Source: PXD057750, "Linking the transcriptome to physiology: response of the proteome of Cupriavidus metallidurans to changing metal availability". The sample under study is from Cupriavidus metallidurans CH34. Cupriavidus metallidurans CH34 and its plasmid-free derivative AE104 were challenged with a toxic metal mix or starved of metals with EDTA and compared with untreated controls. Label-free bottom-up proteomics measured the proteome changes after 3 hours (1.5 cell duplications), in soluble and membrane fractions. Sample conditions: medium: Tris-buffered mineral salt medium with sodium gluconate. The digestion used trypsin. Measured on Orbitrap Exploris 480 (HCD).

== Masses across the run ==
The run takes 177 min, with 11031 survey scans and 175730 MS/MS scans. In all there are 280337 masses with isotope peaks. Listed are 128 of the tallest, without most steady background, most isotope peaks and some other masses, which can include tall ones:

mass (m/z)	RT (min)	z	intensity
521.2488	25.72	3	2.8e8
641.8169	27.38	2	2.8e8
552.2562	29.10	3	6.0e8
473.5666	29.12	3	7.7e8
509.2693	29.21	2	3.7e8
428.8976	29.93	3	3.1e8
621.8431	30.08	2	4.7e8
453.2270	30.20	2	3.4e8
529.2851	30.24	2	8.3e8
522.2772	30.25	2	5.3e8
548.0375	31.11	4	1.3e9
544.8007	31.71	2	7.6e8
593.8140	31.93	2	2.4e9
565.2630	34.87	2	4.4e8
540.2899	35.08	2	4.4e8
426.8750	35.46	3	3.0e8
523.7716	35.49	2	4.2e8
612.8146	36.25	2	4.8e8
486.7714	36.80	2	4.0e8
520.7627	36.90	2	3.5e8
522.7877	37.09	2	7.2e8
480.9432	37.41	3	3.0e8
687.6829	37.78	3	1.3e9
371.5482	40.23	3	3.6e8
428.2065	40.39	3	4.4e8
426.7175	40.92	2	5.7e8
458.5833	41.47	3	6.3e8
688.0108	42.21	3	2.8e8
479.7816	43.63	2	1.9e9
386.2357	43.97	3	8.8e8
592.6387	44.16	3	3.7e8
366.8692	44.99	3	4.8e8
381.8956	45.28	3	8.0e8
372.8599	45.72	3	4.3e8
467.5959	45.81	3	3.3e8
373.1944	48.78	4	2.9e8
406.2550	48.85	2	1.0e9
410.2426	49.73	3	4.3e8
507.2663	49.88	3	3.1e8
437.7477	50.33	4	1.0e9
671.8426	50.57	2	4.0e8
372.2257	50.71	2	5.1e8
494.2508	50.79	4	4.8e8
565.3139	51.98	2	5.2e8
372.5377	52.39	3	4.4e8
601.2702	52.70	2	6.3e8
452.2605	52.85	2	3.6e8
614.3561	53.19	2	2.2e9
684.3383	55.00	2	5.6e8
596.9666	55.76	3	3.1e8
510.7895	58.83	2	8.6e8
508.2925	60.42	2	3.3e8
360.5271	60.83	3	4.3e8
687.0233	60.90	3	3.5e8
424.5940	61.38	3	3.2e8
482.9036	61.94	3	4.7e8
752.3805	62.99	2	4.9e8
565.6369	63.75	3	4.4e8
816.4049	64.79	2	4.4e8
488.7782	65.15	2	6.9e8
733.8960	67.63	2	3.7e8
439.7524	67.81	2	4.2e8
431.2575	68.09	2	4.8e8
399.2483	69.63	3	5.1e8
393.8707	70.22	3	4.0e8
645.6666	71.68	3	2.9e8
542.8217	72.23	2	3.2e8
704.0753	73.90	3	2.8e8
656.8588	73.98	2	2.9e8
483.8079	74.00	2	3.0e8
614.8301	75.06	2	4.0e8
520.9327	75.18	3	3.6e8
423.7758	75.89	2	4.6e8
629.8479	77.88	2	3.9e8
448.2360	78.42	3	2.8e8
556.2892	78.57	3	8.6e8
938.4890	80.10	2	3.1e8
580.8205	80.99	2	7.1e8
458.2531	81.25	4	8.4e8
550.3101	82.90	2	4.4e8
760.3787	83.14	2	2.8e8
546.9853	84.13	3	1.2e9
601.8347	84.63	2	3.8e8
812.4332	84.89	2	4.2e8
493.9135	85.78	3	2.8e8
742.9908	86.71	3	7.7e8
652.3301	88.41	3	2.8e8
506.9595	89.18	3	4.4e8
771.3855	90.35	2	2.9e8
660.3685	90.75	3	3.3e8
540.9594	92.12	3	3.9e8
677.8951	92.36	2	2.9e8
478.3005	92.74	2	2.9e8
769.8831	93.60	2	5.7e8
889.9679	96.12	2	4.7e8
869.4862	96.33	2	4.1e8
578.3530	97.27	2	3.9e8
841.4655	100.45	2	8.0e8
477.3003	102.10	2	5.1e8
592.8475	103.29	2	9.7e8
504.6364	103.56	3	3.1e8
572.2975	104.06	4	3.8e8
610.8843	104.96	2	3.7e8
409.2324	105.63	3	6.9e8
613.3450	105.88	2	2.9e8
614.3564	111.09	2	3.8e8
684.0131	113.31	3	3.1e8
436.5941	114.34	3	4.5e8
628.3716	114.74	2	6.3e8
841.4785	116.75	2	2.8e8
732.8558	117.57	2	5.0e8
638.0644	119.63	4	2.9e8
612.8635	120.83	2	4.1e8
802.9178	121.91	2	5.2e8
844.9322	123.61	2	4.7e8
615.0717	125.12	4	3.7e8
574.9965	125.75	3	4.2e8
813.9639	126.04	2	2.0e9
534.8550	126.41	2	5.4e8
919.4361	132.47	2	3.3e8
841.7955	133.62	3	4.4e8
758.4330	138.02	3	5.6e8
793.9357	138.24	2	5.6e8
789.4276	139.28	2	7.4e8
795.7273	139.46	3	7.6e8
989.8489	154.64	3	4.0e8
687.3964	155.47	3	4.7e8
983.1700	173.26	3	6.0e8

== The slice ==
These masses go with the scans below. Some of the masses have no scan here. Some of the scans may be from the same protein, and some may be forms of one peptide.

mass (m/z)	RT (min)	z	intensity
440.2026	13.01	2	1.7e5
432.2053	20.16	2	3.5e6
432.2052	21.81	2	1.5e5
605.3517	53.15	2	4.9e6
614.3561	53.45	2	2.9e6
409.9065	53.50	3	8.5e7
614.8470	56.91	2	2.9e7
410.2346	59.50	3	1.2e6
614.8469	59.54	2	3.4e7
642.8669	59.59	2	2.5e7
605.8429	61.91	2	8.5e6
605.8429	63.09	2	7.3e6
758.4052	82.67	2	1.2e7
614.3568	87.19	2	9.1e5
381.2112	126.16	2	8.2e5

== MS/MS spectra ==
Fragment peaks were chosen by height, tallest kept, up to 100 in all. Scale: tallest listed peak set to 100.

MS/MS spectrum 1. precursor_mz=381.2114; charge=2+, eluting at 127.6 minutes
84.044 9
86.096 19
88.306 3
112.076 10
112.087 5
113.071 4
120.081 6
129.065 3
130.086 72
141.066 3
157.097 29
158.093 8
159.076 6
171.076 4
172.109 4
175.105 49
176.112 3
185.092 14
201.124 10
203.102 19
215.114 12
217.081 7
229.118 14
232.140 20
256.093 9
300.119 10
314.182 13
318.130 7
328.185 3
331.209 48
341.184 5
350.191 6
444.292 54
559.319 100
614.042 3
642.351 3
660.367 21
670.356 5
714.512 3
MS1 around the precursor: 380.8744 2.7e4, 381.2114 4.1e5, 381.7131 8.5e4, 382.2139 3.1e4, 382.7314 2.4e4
Possible peptides:
* TTDIVGR	0.99
Peak identities: 559.319 [y5] | 444.292 [y4] | 175.105 [a2] | 331.209 [y3] | 157.097 [internal-VG] | 660.367 [y6] | 232.140 [y2] | 86.096 [immonium L/I] | 203.102 [b2] | 185.092 [b2-H2O] | 229.118 [internal-DI] | 314.182 [y3-NH3] | 215.114 [y2-NH3] | 201.124 [internal-DI-CO] | 300.119 [b3-H2O] | 158.093 [y1-NH3] | 318.130 [b3] | 217.081 [internal-TD] | 112.087 [immonium R-NH3] | 642.351 [y6-H2O] | 328.185 [internal-DIV]

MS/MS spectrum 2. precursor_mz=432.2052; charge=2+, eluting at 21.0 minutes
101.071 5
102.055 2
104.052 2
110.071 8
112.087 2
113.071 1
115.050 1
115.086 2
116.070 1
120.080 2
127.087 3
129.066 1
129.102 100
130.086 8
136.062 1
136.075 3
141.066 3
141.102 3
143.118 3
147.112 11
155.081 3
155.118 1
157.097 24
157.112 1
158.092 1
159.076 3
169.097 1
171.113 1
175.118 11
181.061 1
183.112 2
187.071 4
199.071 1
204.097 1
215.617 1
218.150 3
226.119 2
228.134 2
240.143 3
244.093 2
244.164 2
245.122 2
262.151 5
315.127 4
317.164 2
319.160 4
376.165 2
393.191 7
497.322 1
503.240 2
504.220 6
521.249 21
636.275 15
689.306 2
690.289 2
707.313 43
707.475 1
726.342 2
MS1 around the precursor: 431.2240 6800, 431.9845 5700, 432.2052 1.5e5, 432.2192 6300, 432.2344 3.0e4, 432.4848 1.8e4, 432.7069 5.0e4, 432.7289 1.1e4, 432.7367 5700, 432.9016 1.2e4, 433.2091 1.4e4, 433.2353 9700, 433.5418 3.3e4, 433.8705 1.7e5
Possible peptides:
* GVADQMSR	0.99
Peak identities: 129.102 [a2] | 707.313 [y6] | 157.097 [b2] | 521.249 [y4] | 636.275 [y5] | 175.118 [y1] | 393.191 [y3] | 504.220 [y4-NH3] | 101.071 [immonium Q] | 262.151 [y2] | 315.127 [internal-ADQ] | 187.071 [internal-AD] | 143.118 [internal-VA-CO] | 159.076 [internal-AD-CO] | 244.093 [internal-DQ] | 228.134 [b3] | 503.240 [y4-H2O] | 376.165 [y3-NH3] | 245.122 [y2-NH3] | 112.087 [immonium R-NH3] | 104.052 [immonium M] | 690.289 [y6-NH3] | 158.092 [y1-NH3] | 171.113 [internal-VA]

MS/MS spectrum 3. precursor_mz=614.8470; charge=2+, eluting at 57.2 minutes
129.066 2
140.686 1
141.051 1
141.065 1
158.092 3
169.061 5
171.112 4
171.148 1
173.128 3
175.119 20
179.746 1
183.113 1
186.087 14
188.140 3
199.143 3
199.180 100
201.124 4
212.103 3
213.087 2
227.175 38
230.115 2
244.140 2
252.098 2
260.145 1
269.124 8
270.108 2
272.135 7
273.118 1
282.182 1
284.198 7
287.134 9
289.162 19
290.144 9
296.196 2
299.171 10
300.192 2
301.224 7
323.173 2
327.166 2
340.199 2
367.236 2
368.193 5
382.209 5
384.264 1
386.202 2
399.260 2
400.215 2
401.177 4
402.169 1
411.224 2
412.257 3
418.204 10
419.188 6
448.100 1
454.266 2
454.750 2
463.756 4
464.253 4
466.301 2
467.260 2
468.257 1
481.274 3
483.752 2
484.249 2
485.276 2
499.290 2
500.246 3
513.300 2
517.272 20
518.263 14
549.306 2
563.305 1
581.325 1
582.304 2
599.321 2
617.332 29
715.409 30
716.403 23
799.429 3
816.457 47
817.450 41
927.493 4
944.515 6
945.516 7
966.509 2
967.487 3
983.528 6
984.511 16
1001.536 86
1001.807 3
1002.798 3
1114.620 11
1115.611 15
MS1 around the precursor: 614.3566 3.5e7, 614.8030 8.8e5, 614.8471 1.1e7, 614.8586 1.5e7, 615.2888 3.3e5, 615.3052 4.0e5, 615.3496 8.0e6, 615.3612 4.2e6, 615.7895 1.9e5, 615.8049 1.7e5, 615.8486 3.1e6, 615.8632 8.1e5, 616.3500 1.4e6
Possible peptides:
* ILGQTVVVENR at M+1	0.70
* ILGQTVVVEN[Deamidated]R	0.15
Peak identities, assuming the first: 199.180 [a2] | 1001.536 [y9] | 816.457 [y7] | 227.175 [b2] | 715.409 [y6] | 175.119 [y1] | 517.272 [y4] | 289.162 [y2] | 984.511 [y9-NH3] | 186.087 [internal-GQ] | 1114.620 [y10] | 299.171 [internal-LGQ] | 418.204 [y3] | 287.134 [internal-GQT] | 269.124 [internal-GQT-H2O] | 945.516 [y8 M+1] | 284.198 [b3] | 272.135 [y2-NH3] | 944.515 [y8] | 983.528 [y9-H2O] | 464.253 [y8-NH3(2+)] | 463.756 [y8-H2O(2+)] | 201.124 [internal-TV] | 927.493 [y8-NH3] | 171.112 [internal-LG] | 401.177 [y3-NH3] | 412.257 [b4] | 212.103 [internal-QT-H2O] | 500.246 [y4-NH3] | 199.143 [internal-VV] | 799.429 [y7-NH3] | 173.128 [internal-TV-CO] | 158.092 [y1-NH3] | 230.115 [internal-QT] | 300.192 [internal-TVV] | 399.260 [internal-TVVV] | 386.202 [internal-GQTV] | 549.306 [y10-NH3(2+)] | 400.215 [y7-NH3(2+)] | 513.300 [b5] | 282.182 [internal-TVV-H2O] | 171.148 [internal-VV-CO] | 183.113 [internal-TV-H2O]

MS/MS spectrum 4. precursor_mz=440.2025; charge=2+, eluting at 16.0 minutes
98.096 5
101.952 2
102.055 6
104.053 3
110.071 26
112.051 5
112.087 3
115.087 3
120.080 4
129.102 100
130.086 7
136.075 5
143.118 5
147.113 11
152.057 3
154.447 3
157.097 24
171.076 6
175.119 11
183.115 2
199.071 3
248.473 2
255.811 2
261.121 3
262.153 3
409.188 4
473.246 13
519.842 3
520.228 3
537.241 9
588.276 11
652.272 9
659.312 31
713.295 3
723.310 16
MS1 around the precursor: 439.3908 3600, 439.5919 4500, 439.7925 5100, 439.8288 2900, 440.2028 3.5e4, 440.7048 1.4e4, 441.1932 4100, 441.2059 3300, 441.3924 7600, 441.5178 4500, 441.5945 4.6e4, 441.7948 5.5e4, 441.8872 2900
Relative to scan 2, this peptide measures about 15.99 Da heavier. Shared peaks include scan 2's b2, y1 and y2. Moved by the same mass: scan 2's y3 to 409.188, y4 to 537.241, y5 to 652.272, y6 to 723.310.
Possible peptides:
* GVADQM[Oxidation]SR	0.99
Peak identities: 129.102 [a2] | 659.312 [y6-CH4SO] | 157.097 [b2] | 723.310 [y6] | 473.246 [y4-CH4SO] | 588.276 [y5-CH4SO] | 175.119 [y1] | 537.241 [y4] | 652.272 [y5] | 409.188 [y3] | 112.087 [immonium R-NH3] | 104.053 [immonium M] | 262.153 [y2]

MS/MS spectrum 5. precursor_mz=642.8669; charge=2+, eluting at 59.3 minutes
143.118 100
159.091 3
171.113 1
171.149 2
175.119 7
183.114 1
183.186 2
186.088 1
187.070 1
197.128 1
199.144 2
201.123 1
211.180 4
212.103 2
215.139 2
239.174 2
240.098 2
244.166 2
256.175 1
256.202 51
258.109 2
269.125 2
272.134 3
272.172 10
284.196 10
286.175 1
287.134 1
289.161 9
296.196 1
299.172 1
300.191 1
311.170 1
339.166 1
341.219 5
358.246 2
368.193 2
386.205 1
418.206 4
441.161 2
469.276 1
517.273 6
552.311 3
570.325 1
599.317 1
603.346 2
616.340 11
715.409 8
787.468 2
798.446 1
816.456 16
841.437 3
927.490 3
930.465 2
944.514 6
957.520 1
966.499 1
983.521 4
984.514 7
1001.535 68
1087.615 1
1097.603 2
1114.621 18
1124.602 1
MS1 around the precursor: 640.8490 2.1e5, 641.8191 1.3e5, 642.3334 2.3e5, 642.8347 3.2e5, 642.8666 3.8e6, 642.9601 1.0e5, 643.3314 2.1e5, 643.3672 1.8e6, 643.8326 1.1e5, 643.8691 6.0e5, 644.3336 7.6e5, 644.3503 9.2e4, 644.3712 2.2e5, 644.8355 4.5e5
Possible peptides:
* [Carbamidomethyl]-ILGQTVVVENR	0.85
Peak identities: 143.118 [a1] | 1001.535 [y9] | 256.202 [a2] | 1114.621 [y10] | 816.456 [y7] | 616.340 [y5] | 284.196 [b2] | 289.161 [y2] | 715.409 [y6] | 984.514 [y9-NH3] | 175.119 [y1] | 944.514 [y8] | 517.273 [y4] | 341.219 [b3] | 418.206 [y3] | 983.521 [y9-H2O] | 552.311 [b5-H2O] | 927.490 [y8-NH3] | 272.134 [y2-NH3] | 171.149 [internal-VV-CO] | 269.125 [internal-GQT-H2O] | 199.144 [internal-VV] | 1097.603 [y10-NH3] | 469.276 [b4] | 287.134 [internal-GQT] | 599.317 [y5-NH3] | 183.114 [internal-TV-H2O] | 171.113 [b1] | 386.205 [internal-GQTV] | 300.191 [internal-TVV] | 299.172 [internal-LGQ] | 186.088 [internal-GQ] | 570.325 [b5] | 201.123 [internal-TV] | 798.446 [y7-H2O]

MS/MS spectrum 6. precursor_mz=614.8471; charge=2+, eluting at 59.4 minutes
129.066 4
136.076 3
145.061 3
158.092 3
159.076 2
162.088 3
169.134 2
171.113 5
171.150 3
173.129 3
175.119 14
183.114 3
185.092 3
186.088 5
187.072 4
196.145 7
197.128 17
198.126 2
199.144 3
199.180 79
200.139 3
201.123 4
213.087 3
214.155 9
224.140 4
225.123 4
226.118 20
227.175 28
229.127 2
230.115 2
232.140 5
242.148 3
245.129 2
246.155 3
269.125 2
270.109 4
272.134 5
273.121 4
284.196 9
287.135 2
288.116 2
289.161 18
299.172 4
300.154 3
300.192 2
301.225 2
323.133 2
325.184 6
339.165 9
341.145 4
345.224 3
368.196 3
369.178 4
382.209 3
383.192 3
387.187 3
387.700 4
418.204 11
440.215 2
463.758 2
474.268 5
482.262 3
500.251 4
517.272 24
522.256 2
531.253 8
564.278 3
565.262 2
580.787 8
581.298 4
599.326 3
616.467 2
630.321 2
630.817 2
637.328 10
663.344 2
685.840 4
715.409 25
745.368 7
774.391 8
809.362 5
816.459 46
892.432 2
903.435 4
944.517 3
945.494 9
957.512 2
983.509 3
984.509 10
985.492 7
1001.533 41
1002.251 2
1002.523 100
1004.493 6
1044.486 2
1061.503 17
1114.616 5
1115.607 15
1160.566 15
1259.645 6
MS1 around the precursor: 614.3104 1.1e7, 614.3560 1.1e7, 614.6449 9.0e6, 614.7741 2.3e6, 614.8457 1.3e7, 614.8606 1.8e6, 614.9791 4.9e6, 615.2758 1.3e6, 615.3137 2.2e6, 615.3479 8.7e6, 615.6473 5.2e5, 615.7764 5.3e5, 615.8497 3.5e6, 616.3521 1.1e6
Compared with scan 5, the neutral mass is about 56.04 Da lighter. Recurring here: scan 5's y1, y2, y3, y4, y6 and y7. Shifted by that mass: scan 5's y9 to 945.494 (y8 here).
Possible peptides:
* ILGQ[Deamidated]TVVVENR	0.99
Peak identities: 1002.523 [y9] | 199.180 [a2] | 816.459 [y7] | 227.175 [b2] | 715.409 [y6] | 517.272 [y4] | 289.161 [y2] | 1115.607 [y10] | 175.119 [y1] | 418.204 [y3] | 984.509 [y9-H2O] | 945.494 [y8] | 284.196 [b3] | 985.492 [y9-NH3] | 272.134 [y2-NH3] | 171.113 [internal-LG] | 187.072 [internal-GQ[Deamidated]] | 201.123 [internal-TV] | 270.109 [internal-GQ[Deamidated]T-H2O] | 173.129 [internal-TV-CO] | 300.154 [internal-LGQ[Deamidated]] | 158.092 [y1-NH3] | 199.144 [internal-VV] | 183.114 [internal-TV-H2O] | 171.150 [internal-VV-CO] | 387.187 [internal-GQ[Deamidated]TV] | 159.076 [internal-GQ[Deamidated]-CO] | 288.116 [internal-GQ[Deamidated]T] | 300.192 [internal-TVV]

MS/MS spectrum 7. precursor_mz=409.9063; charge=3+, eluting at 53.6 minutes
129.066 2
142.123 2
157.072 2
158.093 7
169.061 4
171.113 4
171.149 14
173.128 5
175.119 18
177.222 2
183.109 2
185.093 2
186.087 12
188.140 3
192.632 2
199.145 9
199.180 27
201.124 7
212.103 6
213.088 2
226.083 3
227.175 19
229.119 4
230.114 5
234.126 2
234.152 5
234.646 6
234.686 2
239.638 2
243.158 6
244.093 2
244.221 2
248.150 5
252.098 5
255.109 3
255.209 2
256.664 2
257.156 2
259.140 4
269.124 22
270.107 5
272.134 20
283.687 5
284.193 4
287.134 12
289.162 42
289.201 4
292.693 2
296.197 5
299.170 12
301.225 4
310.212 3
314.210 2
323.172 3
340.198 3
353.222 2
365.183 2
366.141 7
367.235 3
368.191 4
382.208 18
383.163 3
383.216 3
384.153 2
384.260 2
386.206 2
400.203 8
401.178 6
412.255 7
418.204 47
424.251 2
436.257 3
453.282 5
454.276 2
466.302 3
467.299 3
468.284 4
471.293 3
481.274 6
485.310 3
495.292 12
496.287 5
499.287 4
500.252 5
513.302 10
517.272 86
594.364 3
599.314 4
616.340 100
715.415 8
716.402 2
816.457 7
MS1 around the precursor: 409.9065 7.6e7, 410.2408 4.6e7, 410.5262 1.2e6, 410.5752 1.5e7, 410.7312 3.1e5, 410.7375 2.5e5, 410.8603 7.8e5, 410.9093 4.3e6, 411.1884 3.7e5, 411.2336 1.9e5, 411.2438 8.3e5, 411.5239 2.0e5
Against scan 5, this peptide measures about 57.02 Da lighter. The peaks in common include scan 5's y1, y2, y3, y4, y5, y6 and y7. Moved by the same mass: that scan's b2 to 227.175, b3 to 284.193, b4 to 412.255, b5 to 513.302.
Possible peptides:
* ILGQTVVVENR	0.99
Peak identities: 616.340 [y5] | 517.272 [y4] | 418.204 [y3] | 289.162 [y2] | 199.180 [a2] | 269.124 [internal-GQT-H2O] | 272.134 [y2-NH3] | 227.175 [b2] | 175.119 [y1] | 171.149 [internal-VV-CO] | 495.292 [b5-H2O] | 186.087 [internal-GQ] | 287.134 [internal-GQT] | 299.170 [internal-LGQ] | 513.302 [b5] | 199.145 [internal-VV] | 715.415 [y6] | 412.255 [b4] | 201.124 [internal-TV] | 158.093 [y1-NH3] | 816.457 [y7] | 401.178 [y3-NH3] | 212.103 [internal-QT-H2O] | 173.128 [internal-TV-CO] | 230.114 [internal-QT] | 171.113 [internal-LG] | 259.140 [y4(2+)] | 599.314 [y5-NH3] | 229.119 [internal-VE] | 284.193 [b3] | 485.310 [a5] | 226.083 [internal-EN-H2O] | 594.364 [b6-H2O] | 244.093 [internal-EN] | 386.206 [internal-GQTV] | 384.260 [a4]

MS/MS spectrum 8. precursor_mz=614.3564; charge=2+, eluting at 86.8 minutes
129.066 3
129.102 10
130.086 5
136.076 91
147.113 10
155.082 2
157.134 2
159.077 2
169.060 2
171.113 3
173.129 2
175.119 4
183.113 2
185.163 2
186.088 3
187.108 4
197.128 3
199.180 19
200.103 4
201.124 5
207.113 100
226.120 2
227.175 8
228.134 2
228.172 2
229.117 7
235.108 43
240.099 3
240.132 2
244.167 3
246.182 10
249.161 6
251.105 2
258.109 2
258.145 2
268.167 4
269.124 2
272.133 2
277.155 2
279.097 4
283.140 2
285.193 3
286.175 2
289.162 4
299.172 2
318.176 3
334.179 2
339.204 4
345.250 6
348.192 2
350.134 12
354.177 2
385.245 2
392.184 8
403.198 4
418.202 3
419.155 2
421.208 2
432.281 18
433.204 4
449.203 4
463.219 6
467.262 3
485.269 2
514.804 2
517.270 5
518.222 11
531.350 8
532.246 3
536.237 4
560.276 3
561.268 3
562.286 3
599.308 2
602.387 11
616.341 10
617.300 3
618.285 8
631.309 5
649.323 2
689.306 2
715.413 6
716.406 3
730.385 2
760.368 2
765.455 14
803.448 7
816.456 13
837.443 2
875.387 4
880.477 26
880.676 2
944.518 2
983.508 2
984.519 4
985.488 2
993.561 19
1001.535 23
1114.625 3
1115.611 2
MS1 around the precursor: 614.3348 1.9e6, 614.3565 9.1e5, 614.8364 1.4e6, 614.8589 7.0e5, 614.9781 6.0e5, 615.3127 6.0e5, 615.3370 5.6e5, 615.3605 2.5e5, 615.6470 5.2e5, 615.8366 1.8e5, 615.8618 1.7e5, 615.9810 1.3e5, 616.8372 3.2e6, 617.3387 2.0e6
The same neutral mass as scan 7, in a different charge state, but 33 min later. Shared peaks include scan 7's b2, y1, y2, y3, y4, y5, y6 and y7.
Possible peptides:
* ILGQTVVVENR	0.99
Peak identities: 1001.535 [y9] | 199.180 [a2] | 816.456 [y7] | 616.341 [y5] | 227.175 [b2] | 715.413 [y6] | 517.270 [y4] | 289.162 [y2] | 175.119 [y1] | 984.519 [y9-NH3] | 1114.625 [y10] | 418.202 [y3] | 599.308 [y5-NH3] | 944.518 [y8] | 272.133 [y2-NH3]
Further peaks fit a co-eluting peptide: AYLDYAVSVVK (2+, m/z 614.33): 147.113 [y1] | 235.108 [b2] | 246.182 [y2] | 345.250 [y3] | 348.192 [b3] | 432.281 [y4] | 463.219 [b4] | 531.350 [y5] | 602.387 [y6] | 765.455 [y7] | 880.477 [y8] | 993.561 [y9]

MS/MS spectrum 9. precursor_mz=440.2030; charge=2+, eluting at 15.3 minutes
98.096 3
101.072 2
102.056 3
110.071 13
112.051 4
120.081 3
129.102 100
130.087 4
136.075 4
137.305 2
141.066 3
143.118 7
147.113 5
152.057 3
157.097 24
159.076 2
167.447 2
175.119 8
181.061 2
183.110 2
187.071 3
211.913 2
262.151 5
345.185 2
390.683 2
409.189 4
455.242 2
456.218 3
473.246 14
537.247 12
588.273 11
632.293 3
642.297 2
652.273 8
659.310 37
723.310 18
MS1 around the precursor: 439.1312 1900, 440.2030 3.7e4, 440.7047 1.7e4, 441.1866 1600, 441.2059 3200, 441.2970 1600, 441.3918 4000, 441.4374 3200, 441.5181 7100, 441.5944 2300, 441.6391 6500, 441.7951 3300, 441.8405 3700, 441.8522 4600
Same precursor as scan 4. Shared peaks include that scan's b2, y1, y2, y3, y4, y5 and y6.
Possible peptides:
* GVADQM[Oxidation]SR	0.99
Peak identities: 129.102 [a2] | 659.310 [y6-CH4SO] | 157.097 [b2] | 723.310 [y6] | 473.246 [y4-CH4SO] | 537.247 [y4] | 588.273 [y5-CH4SO] | 652.273 [y5] | 175.119 [y1] | 262.151 [y2] | 409.189 [y3] | 187.071 [internal-AD] | 101.072 [immonium Q] | 159.076 [internal-AD-CO]

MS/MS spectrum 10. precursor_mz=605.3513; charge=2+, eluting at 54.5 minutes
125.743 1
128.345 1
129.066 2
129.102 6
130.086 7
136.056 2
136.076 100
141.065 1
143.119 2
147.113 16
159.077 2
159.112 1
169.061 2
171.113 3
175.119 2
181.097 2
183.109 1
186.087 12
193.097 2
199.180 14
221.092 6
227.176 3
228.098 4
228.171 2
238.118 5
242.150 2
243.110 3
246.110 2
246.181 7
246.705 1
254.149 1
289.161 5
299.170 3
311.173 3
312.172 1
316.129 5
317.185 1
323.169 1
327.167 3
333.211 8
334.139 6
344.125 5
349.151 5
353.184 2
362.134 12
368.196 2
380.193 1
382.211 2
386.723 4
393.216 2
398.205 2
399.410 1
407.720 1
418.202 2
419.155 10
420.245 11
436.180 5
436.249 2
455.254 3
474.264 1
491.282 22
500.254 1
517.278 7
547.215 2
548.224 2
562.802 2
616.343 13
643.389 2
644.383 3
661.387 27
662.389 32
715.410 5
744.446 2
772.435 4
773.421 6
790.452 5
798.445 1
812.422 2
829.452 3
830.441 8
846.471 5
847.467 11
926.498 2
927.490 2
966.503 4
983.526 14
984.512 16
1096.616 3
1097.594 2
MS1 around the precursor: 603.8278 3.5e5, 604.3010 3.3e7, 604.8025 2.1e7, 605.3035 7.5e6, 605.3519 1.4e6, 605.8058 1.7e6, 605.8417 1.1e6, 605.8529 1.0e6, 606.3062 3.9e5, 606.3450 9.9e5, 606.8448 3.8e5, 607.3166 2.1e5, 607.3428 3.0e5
Possible peptides:
* ILGQT[Dehydrated]VVVENR	0.40
Peak identities: 199.180 [a2] | 983.526 [y9] | 616.343 [y5] | 517.278 [y4] | 289.161 [y2] | 715.410 [y6] | 966.503 [y9-NH3] | 227.176 [b2] | 1096.616 [y10] | 175.119 [y1] | 926.498 [y8] | 418.202 [y3] | 798.445 [y7] | 500.254 [y4-NH3]

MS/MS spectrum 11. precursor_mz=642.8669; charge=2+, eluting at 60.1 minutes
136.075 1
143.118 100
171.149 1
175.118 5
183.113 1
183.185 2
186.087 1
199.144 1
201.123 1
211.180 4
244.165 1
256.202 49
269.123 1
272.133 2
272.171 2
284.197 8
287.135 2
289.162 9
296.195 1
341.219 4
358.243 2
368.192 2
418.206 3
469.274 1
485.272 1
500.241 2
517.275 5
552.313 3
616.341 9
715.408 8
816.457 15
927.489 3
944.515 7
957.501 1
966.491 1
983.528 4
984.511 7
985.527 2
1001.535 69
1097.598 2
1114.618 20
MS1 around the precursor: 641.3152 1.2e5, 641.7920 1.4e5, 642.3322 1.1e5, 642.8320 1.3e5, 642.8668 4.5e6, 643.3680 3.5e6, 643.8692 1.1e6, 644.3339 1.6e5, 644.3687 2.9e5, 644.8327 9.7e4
The same precursor as scan 5. Shared peaks include scan 5's y3, y4, y5, y6, y7, y8, y9 and y10.
Possible peptides:
* [Carbamidomethyl]-ILGQTVVVENR	0.80
Peak identities: 143.118 [a1] | 1001.535 [y9] | 256.202 [a2] | 1114.618 [y10] | 816.457 [y7] | 616.341 [y5] | 289.162 [y2] | 284.197 [b2] | 715.408 [y6] | 944.515 [y8] | 984.511 [y9-NH3] | 175.118 [y1] | 517.275 [y4] | 341.219 [b3] | 983.528 [y9-H2O] | 418.206 [y3] | 552.313 [b5-H2O] | 927.489 [y8-NH3] | 287.135 [internal-GQT] | 272.133 [y2-NH3] | 1097.598 [y10-NH3] | 500.241 [y4-NH3] | 199.144 [internal-VV] | 269.123 [internal-GQT-H2O] | 201.123 [internal-TV] | 186.087 [internal-GQ] | 183.113 [internal-TV-H2O] | 171.149 [internal-VV-CO] | 469.274 [b4]

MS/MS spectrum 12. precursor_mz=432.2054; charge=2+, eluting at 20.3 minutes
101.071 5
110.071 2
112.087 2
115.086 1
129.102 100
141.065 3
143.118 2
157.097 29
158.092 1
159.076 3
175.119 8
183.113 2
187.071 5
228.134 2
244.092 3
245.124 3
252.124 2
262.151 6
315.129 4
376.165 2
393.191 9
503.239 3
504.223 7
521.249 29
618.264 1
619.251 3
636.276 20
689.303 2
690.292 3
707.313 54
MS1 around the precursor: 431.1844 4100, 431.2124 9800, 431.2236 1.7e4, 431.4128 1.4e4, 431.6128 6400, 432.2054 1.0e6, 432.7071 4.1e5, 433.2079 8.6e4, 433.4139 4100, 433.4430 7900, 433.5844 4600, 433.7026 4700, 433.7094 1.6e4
The same precursor as scan 2. The peaks in common include scan 2's b2, b3, y1, y2, y3, y4, y5 and y6.
Possible peptides:
* GVADQMSR	0.99
Peak identities: 129.102 [a2] | 707.313 [y6] | 157.097 [b2] | 521.249 [y4] | 636.276 [y5] | 393.191 [y3] | 175.119 [y1] | 504.223 [y4-NH3] | 262.151 [y2] | 101.071 [immonium Q] | 187.071 [internal-AD] | 315.129 [internal-ADQ] | 244.092 [internal-DQ] | 245.124 [y2-NH3] | 503.239 [y4-H2O] | 690.292 [y6-NH3] | 159.076 [internal-AD-CO] | 619.251 [y5-NH3] | 376.165 [y3-NH3] | 228.134 [b3] | 252.124 [y4-H2O(2+)] | 112.087 [immonium R-NH3] | 158.092 [y1-NH3] | 618.264 [y5-H2O]

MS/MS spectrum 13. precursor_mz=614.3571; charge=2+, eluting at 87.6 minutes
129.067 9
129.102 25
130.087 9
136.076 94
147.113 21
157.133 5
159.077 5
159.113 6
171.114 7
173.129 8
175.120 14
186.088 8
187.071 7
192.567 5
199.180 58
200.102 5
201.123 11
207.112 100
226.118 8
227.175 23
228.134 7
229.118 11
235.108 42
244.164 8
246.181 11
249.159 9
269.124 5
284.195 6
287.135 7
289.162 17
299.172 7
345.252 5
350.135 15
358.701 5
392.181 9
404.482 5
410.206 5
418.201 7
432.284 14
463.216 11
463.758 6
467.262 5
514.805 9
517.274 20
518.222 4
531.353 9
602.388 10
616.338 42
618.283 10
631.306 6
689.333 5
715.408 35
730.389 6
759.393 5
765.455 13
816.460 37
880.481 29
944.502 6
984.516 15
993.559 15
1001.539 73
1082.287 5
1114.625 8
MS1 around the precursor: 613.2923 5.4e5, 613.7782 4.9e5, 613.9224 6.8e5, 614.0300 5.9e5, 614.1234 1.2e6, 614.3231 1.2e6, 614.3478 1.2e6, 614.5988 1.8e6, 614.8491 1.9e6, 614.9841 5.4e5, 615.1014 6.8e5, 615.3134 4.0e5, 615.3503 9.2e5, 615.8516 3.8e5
The same precursor as scan 8. Recurring here: that scan's y3, y4, y5, y6, y7, y8, y9 and y10.
Possible peptides:
* ILGQTVVVENR	0.99
Peak identities: 1001.539 [y9] | 199.180 [a2] | 616.338 [y5] | 816.460 [y7] | 715.408 [y6] | 227.175 [b2] | 517.274 [y4] | 289.162 [y2] | 984.516 [y9-NH3] | 175.120 [y1] | 1114.625 [y10] | 299.172 [internal-LGQ] | 418.201 [y3] | 287.135 [internal-GQT] | 463.758 [y8-H2O(2+)] | 284.195 [b3] | 944.502 [y8] | 269.124 [internal-GQT-H2O]
Further peaks fit a co-eluting peptide: AYLDYAVSVVK (2+, m/z 614.33): 147.113 [y1] | 235.108 [b2] | 246.181 [y2] | 345.252 [y3] | 432.284 [y4] | 463.216 [b4] | 531.353 [y5] | 602.388 [y6] | 765.455 [y7] | 880.481 [y8] | 993.559 [y9]

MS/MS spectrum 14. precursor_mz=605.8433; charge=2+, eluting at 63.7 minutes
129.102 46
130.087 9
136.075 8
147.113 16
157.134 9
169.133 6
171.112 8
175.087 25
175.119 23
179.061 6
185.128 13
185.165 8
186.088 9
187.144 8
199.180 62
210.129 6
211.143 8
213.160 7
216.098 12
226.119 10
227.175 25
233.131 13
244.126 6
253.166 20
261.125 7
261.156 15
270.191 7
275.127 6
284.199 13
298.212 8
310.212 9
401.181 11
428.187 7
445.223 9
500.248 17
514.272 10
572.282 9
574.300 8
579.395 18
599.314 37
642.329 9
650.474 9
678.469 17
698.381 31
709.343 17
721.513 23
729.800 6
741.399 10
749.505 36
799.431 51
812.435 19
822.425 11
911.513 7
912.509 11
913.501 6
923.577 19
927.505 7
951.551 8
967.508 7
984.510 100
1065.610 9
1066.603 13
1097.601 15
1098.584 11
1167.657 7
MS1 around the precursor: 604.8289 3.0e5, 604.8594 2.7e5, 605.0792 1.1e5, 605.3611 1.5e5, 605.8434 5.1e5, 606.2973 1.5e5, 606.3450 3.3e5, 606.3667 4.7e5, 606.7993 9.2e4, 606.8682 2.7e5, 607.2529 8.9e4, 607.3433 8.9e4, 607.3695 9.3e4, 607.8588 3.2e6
Relative to scan 7, the neutral mass is about 17.03 Da lighter. The peaks in common include scan 7's b2, b3 and y1. Moved by the same mass: that scan's y3 to 401.181, y4 to 500.248, y5 to 599.314, y6 to 698.381, y7 to 799.431.
Possible peptides:
* ILGQTVVVEN[Ammonia-loss]R	0.70
Peak identities: 984.510 [y9] | 199.180 [a2] | 799.431 [y7] | 599.314 [y5] | 698.381 [y6] | 227.175 [b2] | 175.119 [y1] | 500.248 [y4] | 1097.601 [y10] | 284.199 [b3] | 401.181 [y3] | 298.212 [internal-VVV] | 927.505 [y8]

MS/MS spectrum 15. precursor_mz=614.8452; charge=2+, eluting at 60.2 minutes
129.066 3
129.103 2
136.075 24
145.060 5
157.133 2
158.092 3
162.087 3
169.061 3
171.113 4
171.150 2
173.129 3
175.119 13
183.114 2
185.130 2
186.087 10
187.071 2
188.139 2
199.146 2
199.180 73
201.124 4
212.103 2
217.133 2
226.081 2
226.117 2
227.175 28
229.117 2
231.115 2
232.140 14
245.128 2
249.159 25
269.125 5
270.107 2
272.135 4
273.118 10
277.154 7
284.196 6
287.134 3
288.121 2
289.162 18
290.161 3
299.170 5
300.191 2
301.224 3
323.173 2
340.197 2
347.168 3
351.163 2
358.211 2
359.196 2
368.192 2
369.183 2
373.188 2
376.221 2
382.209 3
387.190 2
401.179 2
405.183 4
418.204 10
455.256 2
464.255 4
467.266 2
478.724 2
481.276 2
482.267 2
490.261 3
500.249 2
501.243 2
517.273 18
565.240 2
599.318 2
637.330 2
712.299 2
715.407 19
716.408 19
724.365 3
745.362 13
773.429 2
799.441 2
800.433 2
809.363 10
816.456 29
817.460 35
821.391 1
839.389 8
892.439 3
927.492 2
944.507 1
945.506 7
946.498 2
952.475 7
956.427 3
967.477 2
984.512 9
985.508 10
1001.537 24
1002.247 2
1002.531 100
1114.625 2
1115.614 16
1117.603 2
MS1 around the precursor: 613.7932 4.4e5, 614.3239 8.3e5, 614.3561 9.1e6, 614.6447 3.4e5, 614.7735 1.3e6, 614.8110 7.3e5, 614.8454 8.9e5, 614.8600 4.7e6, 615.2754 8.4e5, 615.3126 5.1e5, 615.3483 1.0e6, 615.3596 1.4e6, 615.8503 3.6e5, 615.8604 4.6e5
The same precursor as scan 6. The peaks in common include that scan's y2, y3, y4, y6, y7, y8, y9 and y10.
Possible peptides:
* ILGQ[Deamidated]TVVVENR	0.90
Peak identities: 1002.531 [y9] | 199.180 [a2] | 816.456 [y7] | 227.175 [b2] | 715.407 [y6] | 517.273 [y4] | 289.162 [y2] | 1115.614 [y10] | 175.119 [y1] | 418.204 [y3] | 985.508 [y9-NH3] | 984.512 [y9-H2O] | 945.506 [y8] | 284.196 [b3] | 201.124 [internal-TV] | 272.135 [y2-NH3] | 171.113 [internal-LG] | 464.255 [y8-H2O(2+)] | 158.092 [y1-NH3] | 173.129 [internal-TV-CO] | 401.179 [y3-NH3] | 171.150 [internal-VV-CO] | 500.249 [y4-NH3] | 183.114 [internal-TV-H2O] | 300.191 [internal-TVV] | 199.146 [internal-VV] | 927.492 [y8-H2O] | 187.071 [internal-GQ[Deamidated]] | 229.117 [internal-VE] | 270.107 [internal-GQ[Deamidated]T-H2O] | 358.211 [y6(2+)] | 387.190 [internal-GQ[Deamidated]TV] | 288.121 [internal-GQ[Deamidated]T] | 799.441 [y7-NH3] | 599.318 [y5-NH3]

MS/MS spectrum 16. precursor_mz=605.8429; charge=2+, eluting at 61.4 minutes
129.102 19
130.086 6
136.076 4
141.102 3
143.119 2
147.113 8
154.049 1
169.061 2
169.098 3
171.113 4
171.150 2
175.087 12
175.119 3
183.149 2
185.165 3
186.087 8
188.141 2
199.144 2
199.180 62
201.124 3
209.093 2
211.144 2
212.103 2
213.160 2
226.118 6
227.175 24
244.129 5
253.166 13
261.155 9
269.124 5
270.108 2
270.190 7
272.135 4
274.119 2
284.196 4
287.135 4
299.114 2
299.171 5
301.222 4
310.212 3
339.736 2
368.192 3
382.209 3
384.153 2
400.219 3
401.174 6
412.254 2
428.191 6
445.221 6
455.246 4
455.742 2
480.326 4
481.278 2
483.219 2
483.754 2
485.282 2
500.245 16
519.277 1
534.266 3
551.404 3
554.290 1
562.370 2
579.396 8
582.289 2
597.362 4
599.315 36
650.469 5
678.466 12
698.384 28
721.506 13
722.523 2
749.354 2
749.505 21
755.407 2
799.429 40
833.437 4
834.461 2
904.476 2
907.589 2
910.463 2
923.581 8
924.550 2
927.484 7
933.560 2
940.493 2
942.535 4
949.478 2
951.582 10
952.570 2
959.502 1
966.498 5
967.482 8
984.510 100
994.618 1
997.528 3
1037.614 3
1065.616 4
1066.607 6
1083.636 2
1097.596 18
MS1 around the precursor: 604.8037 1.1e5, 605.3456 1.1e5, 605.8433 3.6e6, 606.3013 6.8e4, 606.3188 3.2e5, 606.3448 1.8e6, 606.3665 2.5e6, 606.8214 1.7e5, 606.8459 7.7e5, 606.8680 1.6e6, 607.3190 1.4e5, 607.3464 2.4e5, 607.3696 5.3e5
Against scan 7, this peptide measures about 17.03 Da lighter. Recurring here: scan 7's b2, b3, b4 and y1. Shifted by that mass: scan 7's y2 to 272.135, y3 to 401.174, y4 to 500.245, y5 to 599.315, y6 to 698.384.
Possible peptides:
* ILGQTVVVEN[Ammonia-loss]R	0.75
Peak identities: 984.510 [y9] | 199.180 [a2] | 799.429 [y7] | 599.315 [y5] | 698.384 [y6] | 227.175 [b2] | 1097.596 [y10] | 500.245 [y4] | 967.482 [y9-NH3] | 186.087 [internal-GQ] | 927.484 [y8] | 401.174 [y3] | 299.171 [internal-LGQ] | 269.124 [internal-GQT-H2O] | 966.498 [y9-H2O] | 272.135 [y2] | 455.246 [y8-H2O(2+)] | 171.113 [internal-LG] | 287.135 [internal-GQT] | 284.196 [b3] | 175.119 [y1] | 400.219 [y7(2+)] | 201.124 [internal-TV] | 910.463 [y8-NH3] | 199.144 [internal-VV] | 143.119 [internal-LG-CO] | 483.219 [y4-NH3] | 582.289 [y5-NH3] | 483.754 [y9-H2O(2+)] | 412.254 [b4] | 171.150 [internal-VV-CO] | 384.153 [y3-NH3]

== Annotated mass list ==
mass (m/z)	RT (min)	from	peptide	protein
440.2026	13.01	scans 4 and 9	GVADQM[Oxidation]SR	bug
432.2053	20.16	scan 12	GVADQMSR	bug
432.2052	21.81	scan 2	GVADQMSR	bug
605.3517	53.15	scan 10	ILGQT[Dehydrated]VVVENR (only a guess)	bug, if the peptide is right
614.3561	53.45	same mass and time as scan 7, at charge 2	ILGQTVVVENR	bug
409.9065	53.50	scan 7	ILGQTVVVENR	bug
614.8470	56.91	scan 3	ILGQTVVVENR at M+1 (uncertain)	bug
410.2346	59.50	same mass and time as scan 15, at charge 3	ILGQ[Deamidated]TVVVENR	bug
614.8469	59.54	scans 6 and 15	ILGQ[Deamidated]TVVVENR	bug
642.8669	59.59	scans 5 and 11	[Carbamidomethyl]-ILGQTVVVENR	bug
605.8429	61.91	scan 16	ILGQTVVVEN[Ammonia-loss]R (uncertain)	bug, if the peptide is right
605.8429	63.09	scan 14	ILGQTVVVEN[Ammonia-loss]R (uncertain)	bug, if the peptide is right
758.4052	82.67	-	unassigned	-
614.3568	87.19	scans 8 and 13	ILGQTVVVENR	bug
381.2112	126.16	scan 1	TTDIVGR	bug

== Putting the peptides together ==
- Scans 1, 2, 3, 4, 5, 6, 7, 8, 9, 12, 13 and 15: 3 peptides of Extra-cytoplasmic Solute Receptor protein (bug, Q1LR19). These scans cover residues 44-69 of its 326 residues. Scans 10, 11, 14 and 16 may belong here too.